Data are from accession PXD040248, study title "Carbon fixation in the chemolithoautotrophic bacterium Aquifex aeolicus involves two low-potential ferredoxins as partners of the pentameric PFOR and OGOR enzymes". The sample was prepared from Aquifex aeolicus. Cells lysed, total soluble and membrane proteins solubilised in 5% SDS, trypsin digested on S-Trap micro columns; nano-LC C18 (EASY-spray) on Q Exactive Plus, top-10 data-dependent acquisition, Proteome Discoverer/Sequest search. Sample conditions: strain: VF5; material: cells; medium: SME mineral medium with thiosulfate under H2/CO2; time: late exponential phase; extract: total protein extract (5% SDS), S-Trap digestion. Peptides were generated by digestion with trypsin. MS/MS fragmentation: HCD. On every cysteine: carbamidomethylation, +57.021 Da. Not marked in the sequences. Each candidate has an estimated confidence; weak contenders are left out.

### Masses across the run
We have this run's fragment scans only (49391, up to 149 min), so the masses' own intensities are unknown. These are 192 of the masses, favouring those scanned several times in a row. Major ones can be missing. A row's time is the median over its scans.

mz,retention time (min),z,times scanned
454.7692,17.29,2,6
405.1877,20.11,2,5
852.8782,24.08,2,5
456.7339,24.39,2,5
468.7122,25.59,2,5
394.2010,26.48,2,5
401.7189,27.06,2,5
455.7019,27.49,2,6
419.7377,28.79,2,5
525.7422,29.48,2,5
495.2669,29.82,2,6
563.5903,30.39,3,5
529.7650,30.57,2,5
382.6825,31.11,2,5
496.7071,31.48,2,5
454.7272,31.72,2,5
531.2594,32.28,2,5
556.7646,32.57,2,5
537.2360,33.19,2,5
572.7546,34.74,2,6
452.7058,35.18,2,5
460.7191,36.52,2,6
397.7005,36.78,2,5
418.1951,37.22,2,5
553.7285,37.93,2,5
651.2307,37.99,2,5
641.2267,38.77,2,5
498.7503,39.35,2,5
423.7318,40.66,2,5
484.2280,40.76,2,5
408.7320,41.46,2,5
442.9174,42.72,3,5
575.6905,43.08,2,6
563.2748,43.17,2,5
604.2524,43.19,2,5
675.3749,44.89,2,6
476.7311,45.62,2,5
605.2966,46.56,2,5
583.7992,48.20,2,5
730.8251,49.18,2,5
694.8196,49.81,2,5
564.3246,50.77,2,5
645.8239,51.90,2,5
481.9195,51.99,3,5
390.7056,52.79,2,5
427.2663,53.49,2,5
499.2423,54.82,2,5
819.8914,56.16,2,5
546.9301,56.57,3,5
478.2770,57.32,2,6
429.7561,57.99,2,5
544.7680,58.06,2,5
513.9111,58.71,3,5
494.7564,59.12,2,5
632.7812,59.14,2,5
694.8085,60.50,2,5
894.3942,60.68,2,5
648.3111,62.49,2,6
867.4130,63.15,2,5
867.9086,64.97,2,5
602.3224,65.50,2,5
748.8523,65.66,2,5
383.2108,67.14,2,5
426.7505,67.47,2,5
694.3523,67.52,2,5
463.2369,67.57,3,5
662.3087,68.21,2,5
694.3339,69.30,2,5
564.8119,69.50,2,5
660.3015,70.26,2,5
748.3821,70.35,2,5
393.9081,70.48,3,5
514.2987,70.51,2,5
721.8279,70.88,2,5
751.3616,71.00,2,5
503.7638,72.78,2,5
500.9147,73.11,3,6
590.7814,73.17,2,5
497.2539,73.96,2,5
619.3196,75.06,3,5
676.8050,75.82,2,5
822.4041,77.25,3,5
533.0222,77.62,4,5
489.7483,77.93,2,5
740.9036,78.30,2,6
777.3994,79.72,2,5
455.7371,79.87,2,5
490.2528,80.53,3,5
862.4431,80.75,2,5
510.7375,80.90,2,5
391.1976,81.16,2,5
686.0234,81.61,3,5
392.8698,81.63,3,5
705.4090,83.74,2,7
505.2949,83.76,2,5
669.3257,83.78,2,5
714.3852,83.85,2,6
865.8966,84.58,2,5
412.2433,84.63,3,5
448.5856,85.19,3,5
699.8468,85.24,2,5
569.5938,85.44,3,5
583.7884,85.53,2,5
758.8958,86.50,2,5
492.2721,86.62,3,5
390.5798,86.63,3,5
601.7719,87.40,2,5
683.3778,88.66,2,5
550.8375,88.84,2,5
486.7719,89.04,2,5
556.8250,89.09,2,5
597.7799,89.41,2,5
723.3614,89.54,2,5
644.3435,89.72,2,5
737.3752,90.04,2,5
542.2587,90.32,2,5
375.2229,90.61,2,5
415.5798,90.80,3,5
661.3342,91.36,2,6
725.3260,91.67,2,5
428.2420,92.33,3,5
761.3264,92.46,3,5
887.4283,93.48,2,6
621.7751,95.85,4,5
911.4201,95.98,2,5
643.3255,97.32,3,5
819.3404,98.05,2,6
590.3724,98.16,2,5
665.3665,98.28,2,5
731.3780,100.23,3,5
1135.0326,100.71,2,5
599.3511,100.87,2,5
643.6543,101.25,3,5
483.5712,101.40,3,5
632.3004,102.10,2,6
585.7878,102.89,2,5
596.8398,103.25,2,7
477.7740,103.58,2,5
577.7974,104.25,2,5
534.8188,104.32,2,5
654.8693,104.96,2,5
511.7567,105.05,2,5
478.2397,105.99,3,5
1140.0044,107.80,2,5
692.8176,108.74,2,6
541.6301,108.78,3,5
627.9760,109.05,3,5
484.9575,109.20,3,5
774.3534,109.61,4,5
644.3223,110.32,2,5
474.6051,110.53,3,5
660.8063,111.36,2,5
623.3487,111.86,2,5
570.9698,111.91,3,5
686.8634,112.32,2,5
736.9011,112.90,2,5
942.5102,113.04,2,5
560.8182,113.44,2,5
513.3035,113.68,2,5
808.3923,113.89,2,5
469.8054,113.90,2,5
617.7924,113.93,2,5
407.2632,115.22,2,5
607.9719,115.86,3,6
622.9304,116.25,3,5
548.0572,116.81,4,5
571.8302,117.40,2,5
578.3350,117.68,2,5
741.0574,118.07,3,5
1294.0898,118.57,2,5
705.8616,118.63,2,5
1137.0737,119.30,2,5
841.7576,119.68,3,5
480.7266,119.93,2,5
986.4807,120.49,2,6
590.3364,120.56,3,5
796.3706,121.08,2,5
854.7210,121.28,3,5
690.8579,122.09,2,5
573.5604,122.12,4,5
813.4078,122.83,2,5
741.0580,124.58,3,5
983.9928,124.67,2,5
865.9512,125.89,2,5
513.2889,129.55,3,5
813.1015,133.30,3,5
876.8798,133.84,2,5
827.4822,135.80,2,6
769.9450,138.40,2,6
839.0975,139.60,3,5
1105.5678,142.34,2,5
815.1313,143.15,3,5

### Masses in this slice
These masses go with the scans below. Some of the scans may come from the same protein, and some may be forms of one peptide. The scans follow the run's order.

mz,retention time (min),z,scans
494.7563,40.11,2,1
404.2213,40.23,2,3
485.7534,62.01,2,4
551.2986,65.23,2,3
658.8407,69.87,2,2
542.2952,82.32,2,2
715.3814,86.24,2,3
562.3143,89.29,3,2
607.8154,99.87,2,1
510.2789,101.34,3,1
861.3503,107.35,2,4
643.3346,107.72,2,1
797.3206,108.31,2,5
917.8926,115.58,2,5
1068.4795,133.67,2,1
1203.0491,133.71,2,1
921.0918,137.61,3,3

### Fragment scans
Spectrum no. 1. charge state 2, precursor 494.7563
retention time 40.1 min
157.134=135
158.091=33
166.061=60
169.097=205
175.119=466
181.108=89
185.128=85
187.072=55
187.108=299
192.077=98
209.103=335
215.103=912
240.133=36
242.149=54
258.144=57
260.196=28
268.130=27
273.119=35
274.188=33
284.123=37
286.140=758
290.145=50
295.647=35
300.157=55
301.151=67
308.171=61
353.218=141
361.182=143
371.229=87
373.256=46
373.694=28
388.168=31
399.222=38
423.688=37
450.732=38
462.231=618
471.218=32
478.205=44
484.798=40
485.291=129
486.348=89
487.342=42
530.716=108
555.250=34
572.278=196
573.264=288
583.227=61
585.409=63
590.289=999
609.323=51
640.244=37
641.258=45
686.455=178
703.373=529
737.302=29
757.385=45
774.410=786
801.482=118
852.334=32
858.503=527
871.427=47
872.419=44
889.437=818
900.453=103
Proposed peptide: VDALQTADR
How sure: confident
Peak annotations: 175.119 -> y1 | 290.145 -> y2 | 361.182 -> y3 | 462.231 -> y4 | 590.289 -> y5 | 295.647 -> y5++ | 703.373 -> y6 | 774.410 -> y7 | 889.437 -> y8 | 215.103 -> b2 | 286.140 -> b3 | 399.222 -> b4 | 158.091 -> y1-NH3 | 273.119 -> y2-NH3 | 572.278 -> y5-H2O | 573.264 -> y5-NH3 | 757.385 -> y7-NH3 | 871.427 -> y8-H2O | 872.419 -> y8-NH3 | 268.130 -> b3-H2O | 187.108 -> a2 | 258.144 -> a3 | 371.229 -> a4 | 157.134 -> int. AL-CO | 185.128 -> int. AL | 187.072 -> int. DA | 242.149 -> int. LQ | 300.157 -> int. DAL | 301.151 -> int. QTA

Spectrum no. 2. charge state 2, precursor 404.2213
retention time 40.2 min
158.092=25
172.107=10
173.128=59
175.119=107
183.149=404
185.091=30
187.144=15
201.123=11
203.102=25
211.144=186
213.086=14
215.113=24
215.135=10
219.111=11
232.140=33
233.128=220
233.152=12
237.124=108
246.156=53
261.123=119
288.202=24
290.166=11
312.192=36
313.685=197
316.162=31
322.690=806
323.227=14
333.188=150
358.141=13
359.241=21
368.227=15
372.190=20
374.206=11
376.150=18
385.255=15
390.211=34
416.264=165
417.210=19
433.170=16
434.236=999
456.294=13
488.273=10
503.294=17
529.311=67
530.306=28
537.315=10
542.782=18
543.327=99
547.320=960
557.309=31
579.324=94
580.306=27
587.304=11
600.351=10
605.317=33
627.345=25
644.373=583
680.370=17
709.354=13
Proposed peptide: YPLTTGR
How sure: confident
Peak annotations: 175.119 -> y1 | 232.140 -> y2 | 333.188 -> y3 | 434.236 -> y4 | 547.320 -> y5 | 644.373 -> y6 | 322.690 -> y6++ | 261.123 -> b2 | 374.206 -> b3 | 158.092 -> y1-NH3 | 215.113 -> y2-NH3 | 316.162 -> y3-NH3 | 417.210 -> y4-NH3 | 529.311 -> y5-H2O | 627.345 -> y6-NH3 | 313.685 -> y6-H2O++ | 233.128 -> a2 | 183.149 -> int. PL-CO | 185.091 -> int. TT-H2O | 203.102 -> int. TT | 211.144 -> int. PL | 312.192 -> int. PLT

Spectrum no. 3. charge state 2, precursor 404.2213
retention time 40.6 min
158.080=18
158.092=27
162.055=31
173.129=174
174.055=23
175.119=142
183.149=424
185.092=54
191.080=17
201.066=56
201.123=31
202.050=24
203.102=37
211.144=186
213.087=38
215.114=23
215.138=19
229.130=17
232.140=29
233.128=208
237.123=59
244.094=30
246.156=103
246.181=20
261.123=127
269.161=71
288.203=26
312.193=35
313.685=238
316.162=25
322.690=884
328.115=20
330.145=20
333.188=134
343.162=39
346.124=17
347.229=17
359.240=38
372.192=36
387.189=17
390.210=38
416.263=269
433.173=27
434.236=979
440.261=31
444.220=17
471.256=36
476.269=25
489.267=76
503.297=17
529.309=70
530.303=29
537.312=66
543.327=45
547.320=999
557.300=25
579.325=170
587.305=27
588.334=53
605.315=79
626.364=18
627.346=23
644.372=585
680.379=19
Same precursor as scan 2 and at about the same time. The peaks in common include that scan's b2, y1, y2, y3, y4, y5, y6 and y6++.
Proposed peptide: YPLTTGR
How sure: confident
Peak annotations: 175.119 -> y1 | 232.140 -> y2 | 333.188 -> y3 | 434.236 -> y4 | 547.320 -> y5 | 644.372 -> y6 | 322.690 -> y6++ | 261.123 -> b2 | 158.092 -> y1-NH3 | 215.114 -> y2-NH3 | 316.162 -> y3-NH3 | 529.309 -> y5-H2O | 626.364 -> y6-H2O | 627.346 -> y6-NH3 | 313.685 -> y6-H2O++ | 233.128 -> a2 | 183.149 -> int. PL-CO | 185.092 -> int. TT-H2O | 203.102 -> int. TT | 211.144 -> int. PL | 215.138 -> int. LT | 312.193 -> int. PLT

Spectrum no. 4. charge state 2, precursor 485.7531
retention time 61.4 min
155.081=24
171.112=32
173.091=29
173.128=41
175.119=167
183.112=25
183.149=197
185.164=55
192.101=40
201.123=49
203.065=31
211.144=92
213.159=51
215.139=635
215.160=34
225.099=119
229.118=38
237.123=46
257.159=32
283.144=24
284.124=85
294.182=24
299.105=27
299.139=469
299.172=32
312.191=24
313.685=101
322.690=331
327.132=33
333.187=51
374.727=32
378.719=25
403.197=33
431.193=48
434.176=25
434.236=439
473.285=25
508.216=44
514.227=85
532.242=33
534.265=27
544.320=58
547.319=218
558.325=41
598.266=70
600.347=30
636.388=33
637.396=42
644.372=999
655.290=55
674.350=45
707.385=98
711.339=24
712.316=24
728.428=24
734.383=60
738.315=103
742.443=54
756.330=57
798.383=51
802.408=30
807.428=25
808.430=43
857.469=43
Against scan 2, this peptide measures about 163.06 Da heavier. Recurring here: scan 2's y1, y3, y4, y5, y6 and y6++.
Proposed peptide: YYPLTTGR
How sure: confident
Peak annotations: 175.119 -> y1 | 333.187 -> y3 | 434.236 -> y4 | 547.319 -> y5 | 644.372 -> y6 | 322.690 -> y6++ | 807.428 -> y7 | 327.132 -> b2 | 313.685 -> y6-H2O++ | 299.139 -> a2 | 183.149 -> int. PL-CO | 211.144 -> int. PL | 215.139 -> int. LT | 294.182 -> int. PLT-H2O | 312.191 -> int. PLT

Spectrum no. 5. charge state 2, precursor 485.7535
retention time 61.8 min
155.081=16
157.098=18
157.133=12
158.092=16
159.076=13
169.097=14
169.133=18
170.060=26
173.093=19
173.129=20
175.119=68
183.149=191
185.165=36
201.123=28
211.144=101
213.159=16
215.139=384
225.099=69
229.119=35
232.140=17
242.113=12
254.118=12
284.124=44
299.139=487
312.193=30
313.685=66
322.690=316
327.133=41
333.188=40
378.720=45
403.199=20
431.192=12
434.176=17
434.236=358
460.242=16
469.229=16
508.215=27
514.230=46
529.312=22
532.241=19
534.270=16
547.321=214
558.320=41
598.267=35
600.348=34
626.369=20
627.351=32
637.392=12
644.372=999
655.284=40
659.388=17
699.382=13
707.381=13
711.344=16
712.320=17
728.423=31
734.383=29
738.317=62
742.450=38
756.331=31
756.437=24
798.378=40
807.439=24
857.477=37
The same precursor as scan 4 and at about the same time. Recurring here: scan 4's b2, y1, y3, y4, y5, y6, y6++ and y7.
Proposed peptide: YYPLTTGR
How sure: confident
Peak annotations: 175.119 -> y1 | 232.140 -> y2 | 333.188 -> y3 | 434.236 -> y4 | 547.321 -> y5 | 644.372 -> y6 | 322.690 -> y6++ | 807.439 -> y7 | 327.133 -> b2 | 158.092 -> y1-NH3 | 529.312 -> y5-H2O | 627.351 -> y6-NH3 | 313.685 -> y6-H2O++ | 299.139 -> a2 | 159.076 -> int. TG | 183.149 -> int. PL-CO | 211.144 -> int. PL | 215.139 -> int. LT | 312.193 -> int. PLT

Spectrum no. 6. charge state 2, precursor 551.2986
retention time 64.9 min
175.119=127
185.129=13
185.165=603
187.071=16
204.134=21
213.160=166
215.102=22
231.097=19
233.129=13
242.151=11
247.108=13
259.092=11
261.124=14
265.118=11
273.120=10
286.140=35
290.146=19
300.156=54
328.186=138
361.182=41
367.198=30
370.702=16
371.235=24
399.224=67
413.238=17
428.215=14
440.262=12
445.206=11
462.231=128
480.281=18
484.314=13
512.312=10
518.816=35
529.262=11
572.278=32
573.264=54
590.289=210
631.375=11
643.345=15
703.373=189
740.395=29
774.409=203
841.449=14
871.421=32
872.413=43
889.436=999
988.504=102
Compared with scan 1, the neutral mass is about 113.08 Da heavier. Shared peaks include that scan's y1, y2, y3, y4, y5, y6, y7 and y8. Moved by the same mass: scan 1's b2 to 328.186 (b3 here), b3 to 399.224 (b4 here), b4 to 512.312 (b5 here).
Proposed peptide: LVDALQTADR
How sure: confident
Peak annotations: 175.119 -> y1 | 290.146 -> y2 | 361.182 -> y3 | 462.231 -> y4 | 590.289 -> y5 | 703.373 -> y6 | 774.409 -> y7 | 889.436 -> y8 | 988.504 -> y9 | 213.160 -> b2 | 328.186 -> b3 | 399.224 -> b4 | 512.312 -> b5 | 273.120 -> y2-NH3 | 445.206 -> y4-NH3 | 572.278 -> y5-H2O | 573.264 -> y5-NH3 | 871.421 -> y8-H2O | 872.413 -> y8-NH3 | 185.165 -> a2 | 484.314 -> a5 | 185.129 -> int. AL | 187.071 -> int. DA | 215.102 -> int. VD | 242.151 -> int. LQ | 286.140 -> int. VDA | 300.156 -> int. DAL | 428.215 -> int. DALQ

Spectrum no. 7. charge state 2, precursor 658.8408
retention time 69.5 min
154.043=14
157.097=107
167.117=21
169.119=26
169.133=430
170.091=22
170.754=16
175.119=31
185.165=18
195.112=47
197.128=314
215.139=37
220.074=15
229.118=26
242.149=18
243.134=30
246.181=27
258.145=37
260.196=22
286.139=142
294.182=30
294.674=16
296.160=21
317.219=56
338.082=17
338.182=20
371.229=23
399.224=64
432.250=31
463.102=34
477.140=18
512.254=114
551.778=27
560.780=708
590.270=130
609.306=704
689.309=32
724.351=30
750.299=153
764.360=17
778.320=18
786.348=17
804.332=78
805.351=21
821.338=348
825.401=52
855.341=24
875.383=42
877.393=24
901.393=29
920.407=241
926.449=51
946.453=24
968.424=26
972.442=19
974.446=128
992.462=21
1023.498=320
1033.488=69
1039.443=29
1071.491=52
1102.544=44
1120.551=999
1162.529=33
Proposed peptide: VPPPTTYEDAVK
How sure: confident
Peak annotations: 246.181 -> y2 | 317.219 -> y3 | 432.250 -> y4 | 724.351 -> y6 | 825.401 -> y7 | 926.449 -> y8 | 1023.498 -> y9 | 512.254 -> y9++ | 1120.551 -> y10 | 560.780 -> y10++ | 609.306 -> y11++ | 197.128 -> b2 | 294.182 -> b3 | 1071.491 -> b10 | 1102.544 -> y10-H2O | 551.778 -> y10-H2O++ | 169.133 -> a2 | 167.117 -> int. PP-CO | 195.112 -> int. PP | 286.139 -> int. DAV | 296.160 -> int. PPT

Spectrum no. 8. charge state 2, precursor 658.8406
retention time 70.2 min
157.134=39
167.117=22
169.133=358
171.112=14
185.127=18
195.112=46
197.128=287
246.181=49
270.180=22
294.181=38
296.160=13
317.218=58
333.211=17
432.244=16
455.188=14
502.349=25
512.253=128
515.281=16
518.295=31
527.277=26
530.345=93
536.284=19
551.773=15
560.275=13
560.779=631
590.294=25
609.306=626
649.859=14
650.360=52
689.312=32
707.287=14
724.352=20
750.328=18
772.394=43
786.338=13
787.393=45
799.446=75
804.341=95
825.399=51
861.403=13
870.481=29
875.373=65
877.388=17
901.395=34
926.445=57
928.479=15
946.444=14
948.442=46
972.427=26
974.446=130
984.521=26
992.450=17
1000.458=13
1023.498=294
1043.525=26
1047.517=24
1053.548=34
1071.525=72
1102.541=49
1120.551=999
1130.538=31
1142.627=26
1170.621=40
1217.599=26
The same precursor as scan 7. Recurring here: that scan's y6, y7, y8, y9, y9++, y10, y10++ and y11++.
Proposed peptide: VPPPTTYEDAVK
How sure: confident
Peak annotations: 246.181 -> y2 | 317.218 -> y3 | 432.244 -> y4 | 724.352 -> y6 | 825.399 -> y7 | 926.445 -> y8 | 1023.498 -> y9 | 512.253 -> y9++ | 1120.551 -> y10 | 560.779 -> y10++ | 1217.599 -> y11 | 609.306 -> y11++ | 197.128 -> b2 | 294.181 -> b3 | 1000.458 -> b9 | 1102.541 -> y10-H2O | 551.773 -> y10-H2O++ | 169.133 -> a2 | 167.117 -> int. PP-CO | 171.112 -> int. AV | 195.112 -> int. PP | 296.160 -> int. PPT | 560.275 -> int. PPTTY | 689.312 -> int. PPTTYE | 707.287 -> int. PTTYED

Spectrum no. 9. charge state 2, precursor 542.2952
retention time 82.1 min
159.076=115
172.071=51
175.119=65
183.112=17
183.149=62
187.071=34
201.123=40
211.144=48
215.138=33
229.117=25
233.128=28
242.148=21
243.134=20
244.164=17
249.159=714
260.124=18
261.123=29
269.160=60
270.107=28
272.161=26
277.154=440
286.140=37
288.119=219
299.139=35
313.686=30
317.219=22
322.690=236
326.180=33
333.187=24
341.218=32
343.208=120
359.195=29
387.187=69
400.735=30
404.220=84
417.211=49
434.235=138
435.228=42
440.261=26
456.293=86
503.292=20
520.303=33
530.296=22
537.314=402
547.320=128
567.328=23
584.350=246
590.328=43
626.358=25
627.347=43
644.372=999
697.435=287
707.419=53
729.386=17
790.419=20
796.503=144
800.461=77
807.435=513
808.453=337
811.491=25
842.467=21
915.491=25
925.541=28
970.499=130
Compared with scan 5, the neutral mass is about 113.08 Da heavier. Shared peaks include that scan's y1, y3, y4, y5, y6, y6++ and y7.
Proposed peptide: IYYPLTTGR
How sure: confident
Peak annotations: 175.119 -> y1 | 333.187 -> y3 | 434.235 -> y4 | 547.320 -> y5 | 644.372 -> y6 | 322.690 -> y6++ | 807.435 -> y7 | 404.220 -> y7++ | 970.499 -> y8 | 277.154 -> b2 | 417.211 -> y4-NH3 | 530.296 -> y5-NH3 | 626.358 -> y6-H2O | 627.347 -> y6-NH3 | 313.686 -> y6-H2O++ | 249.159 -> a2 | 159.076 -> int. TG | 183.149 -> int. PL-CO | 211.144 -> int. PL | 215.138 -> int. LT | 233.128 -> int. YP-CO | 260.124 -> int. TTG | 261.123 -> int. YP

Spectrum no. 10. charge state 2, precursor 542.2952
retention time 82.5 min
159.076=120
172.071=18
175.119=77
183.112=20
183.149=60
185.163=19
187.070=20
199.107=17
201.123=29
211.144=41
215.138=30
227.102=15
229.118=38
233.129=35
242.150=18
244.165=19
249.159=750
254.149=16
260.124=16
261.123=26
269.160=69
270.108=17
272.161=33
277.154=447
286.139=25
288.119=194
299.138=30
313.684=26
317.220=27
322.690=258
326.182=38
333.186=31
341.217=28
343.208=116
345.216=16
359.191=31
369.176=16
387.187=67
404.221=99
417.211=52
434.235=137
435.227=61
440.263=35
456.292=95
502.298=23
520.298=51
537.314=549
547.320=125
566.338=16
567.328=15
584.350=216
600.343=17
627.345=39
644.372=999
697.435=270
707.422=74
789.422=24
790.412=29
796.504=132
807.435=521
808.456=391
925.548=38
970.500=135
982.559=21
The same precursor as scan 9 and at about the same time. The peaks in common include that scan's y3, y4, y5, y6, y6++, y7, y7++ and y8.
Proposed peptide: IYYPLTTGR
How sure: confident
Peak annotations: 175.119 -> y1 | 333.186 -> y3 | 434.235 -> y4 | 547.320 -> y5 | 644.372 -> y6 | 322.690 -> y6++ | 807.435 -> y7 | 404.221 -> y7++ | 970.500 -> y8 | 277.154 -> b2 | 417.211 -> y4-NH3 | 627.345 -> y6-NH3 | 313.684 -> y6-H2O++ | 789.422 -> y7-H2O | 790.412 -> y7-NH3 | 249.159 -> a2 | 159.076 -> int. TG | 183.149 -> int. PL-CO | 211.144 -> int. PL | 215.138 -> int. LT | 233.129 -> int. YP-CO | 260.124 -> int. TTG | 261.123 -> int. YP

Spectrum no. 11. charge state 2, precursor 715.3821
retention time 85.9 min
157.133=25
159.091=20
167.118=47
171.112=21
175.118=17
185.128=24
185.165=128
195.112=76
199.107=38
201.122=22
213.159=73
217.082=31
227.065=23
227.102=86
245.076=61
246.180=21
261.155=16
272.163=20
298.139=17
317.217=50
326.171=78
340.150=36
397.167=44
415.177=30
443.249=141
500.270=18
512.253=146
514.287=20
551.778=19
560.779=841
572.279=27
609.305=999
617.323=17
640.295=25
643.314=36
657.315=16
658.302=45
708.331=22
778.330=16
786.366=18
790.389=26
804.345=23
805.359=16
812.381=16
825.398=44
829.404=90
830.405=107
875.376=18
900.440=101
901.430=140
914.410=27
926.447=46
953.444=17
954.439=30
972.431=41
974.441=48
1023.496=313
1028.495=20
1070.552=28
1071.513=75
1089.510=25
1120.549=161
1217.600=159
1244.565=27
Compared with scan 7, this peptide measures about 113.08 Da heavier. The peaks in common include scan 7's y3, y7, y8, y9, y9++, y10, y10++ and y11++.
Proposed peptide: IVPPPTTYEDAVK
How sure: confident
Peak annotations: 246.180 -> y2 | 317.217 -> y3 | 825.398 -> y7 | 926.447 -> y8 | 1023.496 -> y9 | 512.253 -> y9++ | 1120.549 -> y10 | 560.779 -> y10++ | 1217.600 -> y11 | 609.305 -> y11++ | 213.159 -> b2 | 551.778 -> y10-H2O++ | 185.165 -> a2 | 167.118 -> int. PP-CO | 171.112 -> int. AV | 195.112 -> int. PP | 199.107 -> int. PT | 217.082 -> int. ED-CO | 227.065 -> int. ED-H2O | 245.076 -> int. ED

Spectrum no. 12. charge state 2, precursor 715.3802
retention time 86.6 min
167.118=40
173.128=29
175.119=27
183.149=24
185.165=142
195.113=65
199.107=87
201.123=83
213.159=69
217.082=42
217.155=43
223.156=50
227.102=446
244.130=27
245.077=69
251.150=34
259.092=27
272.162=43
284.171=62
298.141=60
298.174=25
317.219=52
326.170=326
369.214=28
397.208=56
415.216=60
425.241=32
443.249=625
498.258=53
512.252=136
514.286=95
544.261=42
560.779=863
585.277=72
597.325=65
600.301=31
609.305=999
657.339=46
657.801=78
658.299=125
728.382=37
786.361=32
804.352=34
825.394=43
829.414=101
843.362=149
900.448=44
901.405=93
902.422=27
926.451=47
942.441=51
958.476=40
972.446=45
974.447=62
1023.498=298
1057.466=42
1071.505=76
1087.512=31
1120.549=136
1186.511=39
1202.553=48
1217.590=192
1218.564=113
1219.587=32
The same precursor as scan 11. Shared peaks include that scan's y3, y7, y8, y9, y9++, y10, y10++ and y11++.
Proposed peptide: IVPPPTTYEDAVK
How sure: confident
Peak annotations: 317.219 -> y3 | 825.394 -> y7 | 926.451 -> y8 | 1023.498 -> y9 | 512.252 -> y9++ | 1120.549 -> y10 | 560.779 -> y10++ | 609.305 -> y11++ | 213.159 -> b2 | 415.216 -> y4-NH3 | 544.261 -> y5-NH3 | 600.301 -> y11-H2O++ | 185.165 -> a2 | 167.118 -> int. PP-CO | 195.113 -> int. PP | 199.107 -> int. PT | 217.082 -> int. ED-CO | 245.077 -> int. ED | 397.208 -> int. PPTT

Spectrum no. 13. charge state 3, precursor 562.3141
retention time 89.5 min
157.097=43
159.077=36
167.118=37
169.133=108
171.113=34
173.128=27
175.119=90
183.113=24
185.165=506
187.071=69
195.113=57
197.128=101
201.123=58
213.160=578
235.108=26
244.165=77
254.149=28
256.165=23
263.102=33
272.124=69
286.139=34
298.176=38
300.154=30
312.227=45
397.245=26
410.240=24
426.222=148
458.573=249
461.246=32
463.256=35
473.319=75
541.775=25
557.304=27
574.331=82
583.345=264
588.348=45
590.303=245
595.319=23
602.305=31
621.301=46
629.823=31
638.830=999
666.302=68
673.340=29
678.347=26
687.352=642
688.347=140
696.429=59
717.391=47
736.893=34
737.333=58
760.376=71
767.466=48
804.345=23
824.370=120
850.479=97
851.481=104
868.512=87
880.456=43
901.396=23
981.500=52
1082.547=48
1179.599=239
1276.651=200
Proposed peptide: VIVPPPTTYEDAVKR
How sure: confident
Peak annotations: 175.119 -> y1 | 473.319 -> y4 | 588.348 -> y5 | 717.391 -> y6 | 880.456 -> y7 | 981.500 -> y8 | 1082.547 -> y9 | 541.775 -> y9++ | 1179.599 -> y10 | 590.303 -> y10++ | 1276.651 -> y11 | 638.830 -> y11++ | 687.352 -> y12++ | 458.573 -> y12+++ | 736.893 -> y13++ | 213.160 -> b2 | 312.227 -> b3 | 629.823 -> y11-H2O++ | 678.347 -> y12-H2O++ | 185.165 -> a2 | 159.077 -> int. DA-CO | 167.118 -> int. PP-CO | 169.133 -> int. VP-CO | 171.113 -> int. AV | 187.071 -> int. DA | 195.113 -> int. PP | 197.128 -> int. VP | 286.139 -> int. DAV | 300.154 -> int. PTT

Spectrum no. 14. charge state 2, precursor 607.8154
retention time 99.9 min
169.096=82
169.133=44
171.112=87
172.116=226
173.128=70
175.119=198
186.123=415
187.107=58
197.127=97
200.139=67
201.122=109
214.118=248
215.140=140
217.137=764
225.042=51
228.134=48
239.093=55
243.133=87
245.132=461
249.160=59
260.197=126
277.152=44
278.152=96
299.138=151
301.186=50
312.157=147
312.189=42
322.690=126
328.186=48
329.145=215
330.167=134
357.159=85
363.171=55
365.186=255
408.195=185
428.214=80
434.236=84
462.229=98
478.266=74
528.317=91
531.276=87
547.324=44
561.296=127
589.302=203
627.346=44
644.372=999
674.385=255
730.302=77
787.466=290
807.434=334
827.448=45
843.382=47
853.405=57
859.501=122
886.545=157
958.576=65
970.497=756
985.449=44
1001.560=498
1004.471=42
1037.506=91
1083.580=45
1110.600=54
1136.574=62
Against scan 9, this peptide measures about 131.04 Da heavier. Recurring here: that scan's y1, y4, y5, y6, y6++, y7 and y8. Moved by the same mass: scan 9's b2 to 408.195 (b3 here).
Proposed peptide: MIYYPLTTGR
How sure: confident
Peak annotations: 175.119 -> y1 | 434.236 -> y4 | 547.324 -> y5 | 644.372 -> y6 | 322.690 -> y6++ | 807.434 -> y7 | 970.497 -> y8 | 1083.580 -> y9 | 245.132 -> b2 | 408.195 -> b3 | 627.346 -> y6-NH3 | 217.137 -> a2 | 197.127 -> int. LT-H2O | 215.140 -> int. LT | 249.160 -> int. IY-CO | 277.152 -> int. IY

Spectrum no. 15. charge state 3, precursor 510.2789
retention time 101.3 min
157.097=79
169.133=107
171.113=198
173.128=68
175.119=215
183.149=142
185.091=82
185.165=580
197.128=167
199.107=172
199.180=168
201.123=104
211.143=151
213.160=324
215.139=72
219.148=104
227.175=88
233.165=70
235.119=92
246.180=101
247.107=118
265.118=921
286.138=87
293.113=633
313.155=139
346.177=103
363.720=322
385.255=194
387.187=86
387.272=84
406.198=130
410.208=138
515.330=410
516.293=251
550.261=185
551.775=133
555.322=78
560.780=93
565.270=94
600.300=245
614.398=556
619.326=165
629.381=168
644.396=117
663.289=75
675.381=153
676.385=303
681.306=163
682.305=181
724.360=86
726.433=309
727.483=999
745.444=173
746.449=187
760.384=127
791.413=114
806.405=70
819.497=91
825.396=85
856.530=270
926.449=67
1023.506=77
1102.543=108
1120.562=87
Compared with scan 11, this peptide measures about 99.07 Da heavier. The peaks in common include scan 11's y2, y7, y8, y9, y10 and y10++.
Proposed peptide: VIVPPPTTYEDAVK
How sure: confident
Peak annotations: 246.180 -> y2 | 724.360 -> y6 | 825.396 -> y7 | 926.449 -> y8 | 1023.506 -> y9 | 1120.562 -> y10 | 560.780 -> y10++ | 213.160 -> b2 | 1102.543 -> y10-H2O | 551.775 -> y10-H2O++ | 600.300 -> y11-H2O++ | 185.165 -> a2
Likely interfering peptide: YEIVQLVR, charge 2, m/z 510.30; its peaks: 175.119 -> y1 | 293.113 -> b2 | 387.272 -> y3 | 406.198 -> b3 | 515.330 -> y4 | 614.398 -> y5 | 727.483 -> y6 | 856.530 -> y7

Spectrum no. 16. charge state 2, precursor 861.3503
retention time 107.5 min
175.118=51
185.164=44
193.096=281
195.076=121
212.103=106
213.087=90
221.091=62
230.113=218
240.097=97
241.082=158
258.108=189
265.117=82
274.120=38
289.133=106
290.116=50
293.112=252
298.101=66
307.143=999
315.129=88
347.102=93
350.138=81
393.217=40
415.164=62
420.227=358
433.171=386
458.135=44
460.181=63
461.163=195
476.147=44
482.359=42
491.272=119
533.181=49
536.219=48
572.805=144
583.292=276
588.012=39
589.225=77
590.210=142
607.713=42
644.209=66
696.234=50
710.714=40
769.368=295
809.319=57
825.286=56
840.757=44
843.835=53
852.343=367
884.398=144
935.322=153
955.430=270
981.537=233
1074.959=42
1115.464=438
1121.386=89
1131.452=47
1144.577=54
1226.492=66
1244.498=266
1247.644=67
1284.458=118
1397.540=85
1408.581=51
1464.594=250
Proposed peptide: QEGYECADWYICK
How sure: confident
Peak annotations: 307.143 -> y2 | 420.227 -> y3 | 583.292 -> y4 | 769.368 -> y5 | 884.398 -> y6 | 955.430 -> y7 | 1115.464 -> y8 | 1244.498 -> y9 | 1464.594 -> y11 | 258.108 -> b2 | 315.129 -> b3 | 289.133 -> y2-H2O | 290.116 -> y2-NH3 | 1226.492 -> y9-H2O | 240.097 -> b2-H2O | 241.082 -> b2-NH3 | 298.101 -> b3-NH3 | 460.181 -> b4-H2O | 461.163 -> b4-NH3 | 589.225 -> b5-H2O | 590.210 -> b5-NH3 | 935.322 -> b8-H2O | 1121.386 -> b9-H2O | 1284.458 -> b10-H2O | 1397.540 -> b11-H2O | 230.113 -> a2 | 852.343 -> prec-H2O++ | 193.096 -> int. GY-CO | 221.091 -> int. GY | 265.117 -> int. YE-CO | 274.120 -> int. IC | 293.112 -> int. YE | 347.102 -> int. CAD | 476.147 -> int. ECAD | 533.181 -> int. CADW

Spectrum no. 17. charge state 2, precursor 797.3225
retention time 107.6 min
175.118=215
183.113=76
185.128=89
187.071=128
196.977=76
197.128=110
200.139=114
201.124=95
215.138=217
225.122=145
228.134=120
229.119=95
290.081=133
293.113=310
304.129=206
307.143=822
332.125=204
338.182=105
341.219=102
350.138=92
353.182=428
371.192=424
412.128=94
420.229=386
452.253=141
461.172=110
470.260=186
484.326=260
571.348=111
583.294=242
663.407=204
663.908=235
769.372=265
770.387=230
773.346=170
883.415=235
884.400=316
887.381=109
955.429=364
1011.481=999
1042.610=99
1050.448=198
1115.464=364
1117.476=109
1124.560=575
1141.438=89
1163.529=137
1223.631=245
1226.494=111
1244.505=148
Relative to scan 16, the neutral mass is about 128.06 Da lighter. The peaks in common include scan 16's y2, y3, y4, y5, y6, y7, y8 and y9. Shifted by that mass: that scan's b3 to 187.071 (b2 here).
Proposed peptide: EGYECADWYICK
How sure: confident
Peak annotations: 307.143 -> y2 | 420.229 -> y3 | 583.294 -> y4 | 769.372 -> y5 | 884.400 -> y6 | 955.429 -> y7 | 1115.464 -> y8 | 1244.505 -> y9 | 187.071 -> b2 | 350.138 -> b3 | 1226.494 -> y9-H2O | 332.125 -> b3-H2O | 461.172 -> b4-H2O

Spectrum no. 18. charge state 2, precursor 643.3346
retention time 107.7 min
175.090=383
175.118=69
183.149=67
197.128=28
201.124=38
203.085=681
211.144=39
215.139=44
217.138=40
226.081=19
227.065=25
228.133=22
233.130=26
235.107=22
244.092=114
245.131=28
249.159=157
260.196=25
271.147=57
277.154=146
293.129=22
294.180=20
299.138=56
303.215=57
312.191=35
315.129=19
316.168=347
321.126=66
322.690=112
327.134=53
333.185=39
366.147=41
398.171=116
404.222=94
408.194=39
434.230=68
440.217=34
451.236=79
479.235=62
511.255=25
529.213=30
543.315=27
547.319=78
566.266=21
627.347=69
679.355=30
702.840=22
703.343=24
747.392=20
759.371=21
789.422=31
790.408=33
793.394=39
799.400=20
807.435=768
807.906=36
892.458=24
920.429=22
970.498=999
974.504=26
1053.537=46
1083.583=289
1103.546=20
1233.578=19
Against scan 14, the neutral mass is about 71.04 Da heavier. The peaks in common include scan 14's y1, y5, y6++, y7, y8 and y9. Moved by the same mass: that scan's b2 to 316.168 (b3 here), b3 to 479.235 (b4 here).
Proposed peptide: AMIYYPLTTGR
How sure: confident
Peak annotations: 175.118 -> y1 | 333.185 -> y3 | 547.319 -> y5 | 322.690 -> y6++ | 807.435 -> y7 | 404.222 -> y7++ | 970.498 -> y8 | 1083.583 -> y9 | 203.085 -> b2 | 316.168 -> b3 | 479.235 -> b4 | 627.347 -> y6-NH3 | 789.422 -> y7-H2O | 790.408 -> y7-NH3 | 175.090 -> a2 | 451.236 -> a4 | 183.149 -> int. PL-CO | 197.128 -> int. LT-H2O | 211.144 -> int. PL | 215.139 -> int. LT | 217.138 -> int. MI-CO | 245.131 -> int. MI | 249.159 -> int. IY-CO | 277.154 -> int. IY | 294.180 -> int. PLT-H2O | 299.138 -> int. YY-CO | 312.191 -> int. PLT | 327.134 -> int. YY | 408.194 -> int. MIY | 440.217 -> int. IYY

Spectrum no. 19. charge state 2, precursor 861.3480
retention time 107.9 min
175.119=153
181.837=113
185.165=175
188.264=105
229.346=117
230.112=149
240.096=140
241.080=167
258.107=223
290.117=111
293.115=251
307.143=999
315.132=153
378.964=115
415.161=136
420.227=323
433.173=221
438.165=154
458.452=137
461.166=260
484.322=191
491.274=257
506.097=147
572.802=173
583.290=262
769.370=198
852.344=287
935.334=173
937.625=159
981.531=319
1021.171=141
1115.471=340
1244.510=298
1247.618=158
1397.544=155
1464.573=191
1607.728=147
Same precursor as scan 16 and at about the same time. Shared peaks include scan 16's b3, y2, y3, y4, y5, y8, y9 and y11.
Proposed peptide: QEGYECADWYICK
How sure: confident
Peak annotations: 307.143 -> y2 | 420.227 -> y3 | 583.290 -> y4 | 769.370 -> y5 | 1115.471 -> y8 | 1244.510 -> y9 | 1464.573 -> y11 | 258.107 -> b2 | 315.132 -> b3 | 290.117 -> y2-NH3 | 240.096 -> b2-H2O | 241.080 -> b2-NH3 | 461.166 -> b4-NH3 | 935.334 -> b8-H2O | 1397.544 -> b11-H2O | 230.112 -> a2 | 852.344 -> prec-H2O++ | 293.115 -> int. YE

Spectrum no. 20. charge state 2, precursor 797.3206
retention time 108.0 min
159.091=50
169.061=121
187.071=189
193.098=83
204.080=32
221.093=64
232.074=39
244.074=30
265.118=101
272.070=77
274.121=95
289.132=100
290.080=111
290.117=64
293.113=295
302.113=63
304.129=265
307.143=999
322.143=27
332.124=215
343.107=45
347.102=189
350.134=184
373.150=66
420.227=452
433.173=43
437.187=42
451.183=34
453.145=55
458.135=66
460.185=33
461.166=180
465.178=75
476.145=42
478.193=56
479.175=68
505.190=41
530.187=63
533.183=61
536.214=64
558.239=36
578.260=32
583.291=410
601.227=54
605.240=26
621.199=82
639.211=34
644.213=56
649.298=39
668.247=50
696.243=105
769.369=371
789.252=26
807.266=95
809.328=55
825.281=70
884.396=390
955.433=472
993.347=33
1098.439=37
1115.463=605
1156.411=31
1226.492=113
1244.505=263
Same precursor as scan 17 and at about the same time. Shared peaks include that scan's y2, y3, y4, y5, y6, y7, y8 and y9.
Proposed peptide: EGYECADWYICK
How sure: confident
Peak annotations: 307.143 -> y2 | 420.227 -> y3 | 583.291 -> y4 | 769.369 -> y5 | 884.396 -> y6 | 955.433 -> y7 | 1115.463 -> y8 | 558.239 -> y8++ | 1244.505 -> y9 | 187.071 -> b2 | 350.134 -> b3 | 479.175 -> b4 | 639.211 -> b5 | 289.132 -> y2-H2O | 290.117 -> y2-NH3 | 1098.439 -> y8-NH3 | 1226.492 -> y9-H2O | 169.061 -> b2-H2O | 332.124 -> b3-H2O | 461.166 -> b4-H2O | 621.199 -> b5-H2O | 807.266 -> b7-H2O | 993.347 -> b8-H2O | 1156.411 -> b9-H2O | 322.143 -> a3 | 451.183 -> a4 | 193.098 -> int. GY-CO | 204.080 -> int. CA-CO | 221.093 -> int. GY | 232.074 -> int. CA | 265.118 -> int. YE-CO | 272.070 -> int. EC-H2O | 274.121 -> int. IC | 290.080 -> int. EC | 293.113 -> int. YE | 302.113 -> int. DW | 347.102 -> int. CAD | 373.150 -> int. ADW | 437.187 -> int. YIC | 453.145 -> int. YEC | 465.178 -> int. DWY | 476.145 -> int. ECAD | 533.183 -> int. CADW | 536.214 -> int. ADWY | 578.260 -> int. DWYI | 159.091 -> Imm-W

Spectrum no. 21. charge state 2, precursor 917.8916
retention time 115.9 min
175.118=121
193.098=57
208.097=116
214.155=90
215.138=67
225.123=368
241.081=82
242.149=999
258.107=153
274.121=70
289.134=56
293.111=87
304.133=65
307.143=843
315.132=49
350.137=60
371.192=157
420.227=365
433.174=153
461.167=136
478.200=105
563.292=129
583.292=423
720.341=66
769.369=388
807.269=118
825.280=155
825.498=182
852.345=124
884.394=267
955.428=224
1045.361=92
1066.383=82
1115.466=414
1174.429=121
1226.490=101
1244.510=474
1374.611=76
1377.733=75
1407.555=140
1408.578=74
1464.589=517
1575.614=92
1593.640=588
Against scan 16, this peptide measures about 113.08 Da heavier. Shared peaks include scan 16's y3, y4, y5, y6, y7, y8, y9 and y11. Moved by the same mass: that scan's b2 to 371.192 (b3 here).
Proposed peptide: LQEGYECADWYICK
How sure: confident
Peak annotations: 307.143 -> y2 | 420.227 -> y3 | 583.292 -> y4 | 769.369 -> y5 | 884.394 -> y6 | 955.428 -> y7 | 1115.466 -> y8 | 1244.510 -> y9 | 1407.555 -> y10 | 1464.589 -> y11 | 1593.640 -> y12 | 242.149 -> b2 | 371.192 -> b3 | 289.134 -> y2-H2O | 1226.490 -> y9-H2O | 1575.614 -> y12-H2O | 852.345 -> y13-H2O++ | 225.123 -> b2-NH3 | 214.155 -> a2 | 258.107 -> int. QE | 274.121 -> int. IC | 293.111 -> int. YE | 315.132 -> int. QEG | 350.137 -> int. EGY

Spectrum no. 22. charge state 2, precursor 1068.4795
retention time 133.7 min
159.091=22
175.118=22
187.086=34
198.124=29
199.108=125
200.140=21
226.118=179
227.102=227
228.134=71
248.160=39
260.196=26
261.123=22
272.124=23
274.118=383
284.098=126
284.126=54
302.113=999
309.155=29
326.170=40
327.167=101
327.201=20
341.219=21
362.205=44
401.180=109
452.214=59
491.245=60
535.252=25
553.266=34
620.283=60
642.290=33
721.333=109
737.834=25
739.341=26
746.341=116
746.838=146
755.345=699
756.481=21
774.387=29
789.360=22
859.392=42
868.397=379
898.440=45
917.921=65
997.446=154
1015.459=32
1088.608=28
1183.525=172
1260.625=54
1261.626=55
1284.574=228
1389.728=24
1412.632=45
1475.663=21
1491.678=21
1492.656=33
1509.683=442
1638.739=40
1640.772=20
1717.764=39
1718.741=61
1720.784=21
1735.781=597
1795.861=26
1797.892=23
Proposed peptide: DWVPEPQTWEFTEENTK
How sure: confident
Peak annotations: 248.160 -> y2 | 362.205 -> y3 | 491.245 -> y4 | 620.283 -> y5 | 721.333 -> y6 | 868.397 -> y7 | 997.446 -> y8 | 1183.525 -> y9 | 1284.574 -> y10 | 1412.632 -> y11 | 1509.683 -> y12 | 755.345 -> y12++ | 1638.739 -> y13 | 1735.781 -> y14 | 917.921 -> y15++ | 302.113 -> b2 | 401.180 -> b3 | 1491.678 -> y12-H2O | 1492.656 -> y12-NH3 | 746.341 -> y12-H2O++ | 746.838 -> y12-NH3++ | 1717.764 -> y14-H2O | 1718.741 -> y14-NH3 | 859.392 -> y14-H2O++ | 274.118 -> a2 | 198.124 -> int. PQ-CO | 199.108 -> int. PE-CO | 226.118 -> int. PQ | 227.102 -> int. PE | 309.155 -> int. PQT-H2O | 326.170 -> int. VPE | 327.167 -> int. PQT | 452.214 -> int. PEPQ | 642.290 -> int. PQTWE | 739.341 -> int. PEPQTW | 789.360 -> int. PQTWEF | 159.091 -> Imm-W

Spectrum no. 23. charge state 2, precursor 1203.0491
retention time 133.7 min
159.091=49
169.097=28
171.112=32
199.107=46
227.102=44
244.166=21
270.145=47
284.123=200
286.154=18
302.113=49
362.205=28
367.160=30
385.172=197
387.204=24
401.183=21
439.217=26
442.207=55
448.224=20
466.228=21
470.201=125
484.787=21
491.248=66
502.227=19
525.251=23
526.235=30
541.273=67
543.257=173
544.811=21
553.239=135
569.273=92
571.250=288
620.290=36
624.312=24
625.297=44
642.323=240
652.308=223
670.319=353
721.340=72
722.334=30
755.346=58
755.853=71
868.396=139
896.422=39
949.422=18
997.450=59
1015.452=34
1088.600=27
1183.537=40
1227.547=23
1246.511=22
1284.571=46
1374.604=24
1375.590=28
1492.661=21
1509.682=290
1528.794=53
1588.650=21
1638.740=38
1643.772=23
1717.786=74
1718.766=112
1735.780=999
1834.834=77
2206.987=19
Against scan 22, the neutral mass is about 269.14 Da heavier. The peaks in common include that scan's y7, y8, y9, y10, y12, y12++, y13 and y14. Moved by the same mass: scan 22's b2 to 571.250 (b5 here), b3 to 670.319 (b6 here).
Proposed peptide: TPADWVPEPQTWEFTEENTK
How sure: confident
Peak annotations: 362.205 -> y3 | 491.248 -> y4 | 620.290 -> y5 | 721.340 -> y6 | 868.396 -> y7 | 997.450 -> y8 | 1183.537 -> y9 | 1284.571 -> y10 | 1509.682 -> y12 | 755.346 -> y12++ | 1638.740 -> y13 | 1735.780 -> y14 | 1834.834 -> y15 | 2206.987 -> y18 | 199.107 -> b2 | 270.145 -> b3 | 385.172 -> b4 | 571.250 -> b5 | 670.319 -> b6 | 896.422 -> b8 | 1492.661 -> y12-NH3 | 1717.786 -> y14-H2O | 1718.766 -> y14-NH3 | 367.160 -> b4-H2O | 553.239 -> b5-H2O | 652.308 -> b6-H2O | 171.112 -> a2 | 543.257 -> a5 | 642.323 -> a6 | 169.097 -> int. PA | 227.102 -> int. PE | 284.123 -> int. PAD | 286.154 -> int. WV | 302.113 -> int. DW | 401.183 -> int. DWV | 470.201 -> int. PADW | 569.273 -> int. PADWV | 159.091 -> Imm-W | 755.853 -> y12++ iso1

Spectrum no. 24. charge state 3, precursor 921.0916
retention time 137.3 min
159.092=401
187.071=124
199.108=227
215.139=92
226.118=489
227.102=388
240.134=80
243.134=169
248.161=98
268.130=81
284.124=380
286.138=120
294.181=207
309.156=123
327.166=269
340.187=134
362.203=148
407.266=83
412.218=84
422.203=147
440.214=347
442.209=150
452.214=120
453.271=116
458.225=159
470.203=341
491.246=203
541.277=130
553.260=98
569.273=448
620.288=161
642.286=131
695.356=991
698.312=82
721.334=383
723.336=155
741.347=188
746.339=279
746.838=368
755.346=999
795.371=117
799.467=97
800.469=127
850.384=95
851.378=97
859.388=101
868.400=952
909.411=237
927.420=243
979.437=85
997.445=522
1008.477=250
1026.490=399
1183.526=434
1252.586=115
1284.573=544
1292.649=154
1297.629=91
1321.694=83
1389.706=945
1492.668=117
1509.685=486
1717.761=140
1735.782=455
Relative to scan 23, the neutral mass is about 356.17 Da heavier. Recurring here: that scan's y6, y7, y8, y9, y10, y12, y12++ and y14. Shifted by that mass: scan 23's b4 to 741.347 (b8 here), b5 to 927.420 (b9 here), b6 to 1026.490 (b10 here), b8 to 1252.586 (b12 here).
Proposed peptide: EGVATPADWVPEPQTWEFTEENTK
How sure: confident
Peak annotations: 248.161 -> y2 | 362.203 -> y3 | 491.246 -> y4 | 620.288 -> y5 | 721.334 -> y6 | 868.400 -> y7 | 997.445 -> y8 | 1183.526 -> y9 | 1284.573 -> y10 | 1509.685 -> y12 | 755.346 -> y12++ | 1735.782 -> y14 | 187.071 -> b2 | 286.138 -> b3 | 458.225 -> b5 | 741.347 -> b8 | 927.420 -> b9 | 1026.490 -> b10 | 1252.586 -> b12 | 851.378 -> y7-NH3 | 979.437 -> y8-H2O | 698.312 -> y11-NH3++ | 1492.668 -> y12-NH3 | 746.339 -> y12-H2O++ | 746.838 -> y12-NH3++ | 1717.761 -> y14-H2O | 859.388 -> y14-H2O++ | 268.130 -> b3-H2O | 440.214 -> b5-H2O | 723.336 -> b8-H2O | 909.411 -> b9-H2O | 1008.477 -> b10-H2O | 199.108 -> int. TP | 226.118 -> int. PQ | 227.102 -> int. PE | 284.124 -> int. PAD | 309.156 -> int. PQT-H2O | 327.166 -> int. PQT | 452.214 -> int. PEPQ | 470.203 -> int. PADW | 553.260 -> int. PEPQT | 569.273 -> int. PADWV | 642.286 -> int. PQTWE | 159.092 -> Imm-W

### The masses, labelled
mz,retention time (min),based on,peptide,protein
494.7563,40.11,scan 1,VDALQTADR,aq_858
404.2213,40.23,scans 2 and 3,YPLTTGR,aq_858
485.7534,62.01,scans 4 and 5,YYPLTTGR,aq_858
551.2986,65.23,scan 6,LVDALQTADR,aq_858
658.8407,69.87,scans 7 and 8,VPPPTTYEDAVK,aq_858
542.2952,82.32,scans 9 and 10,IYYPLTTGR,aq_858
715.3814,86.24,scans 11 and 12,IVPPPTTYEDAVK,aq_858
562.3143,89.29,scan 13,VIVPPPTTYEDAVKR,aq_858
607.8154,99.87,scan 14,MIYYPLTTGR,aq_858
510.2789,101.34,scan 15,VIVPPPTTYEDAVK,aq_858
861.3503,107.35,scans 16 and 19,QEGYECADWYICK,aq_858
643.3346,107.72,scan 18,AMIYYPLTTGR,aq_858
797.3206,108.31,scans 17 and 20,EGYECADWYICK,aq_858
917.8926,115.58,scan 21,LQEGYECADWYICK,aq_858
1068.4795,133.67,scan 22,DWVPEPQTWEFTEENTK,aq_858
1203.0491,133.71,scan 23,TPADWVPEPQTWEFTEENTK,aq_858
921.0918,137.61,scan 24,EGVATPADWVPEPQTWEFTEENTK,aq_858

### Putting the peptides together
- Scans 1, 2, 3, 4, 5, 6, 7, 8, 9, 10, 11, 12, 13, 14, 15, 16, 17, 18, 19, 20, 21, 22, 23 and 24: 17 peptides of Peroxiredoxin (aq_858, O67024). These scans cover residues 139-149 and 157-219 of its 222 residues.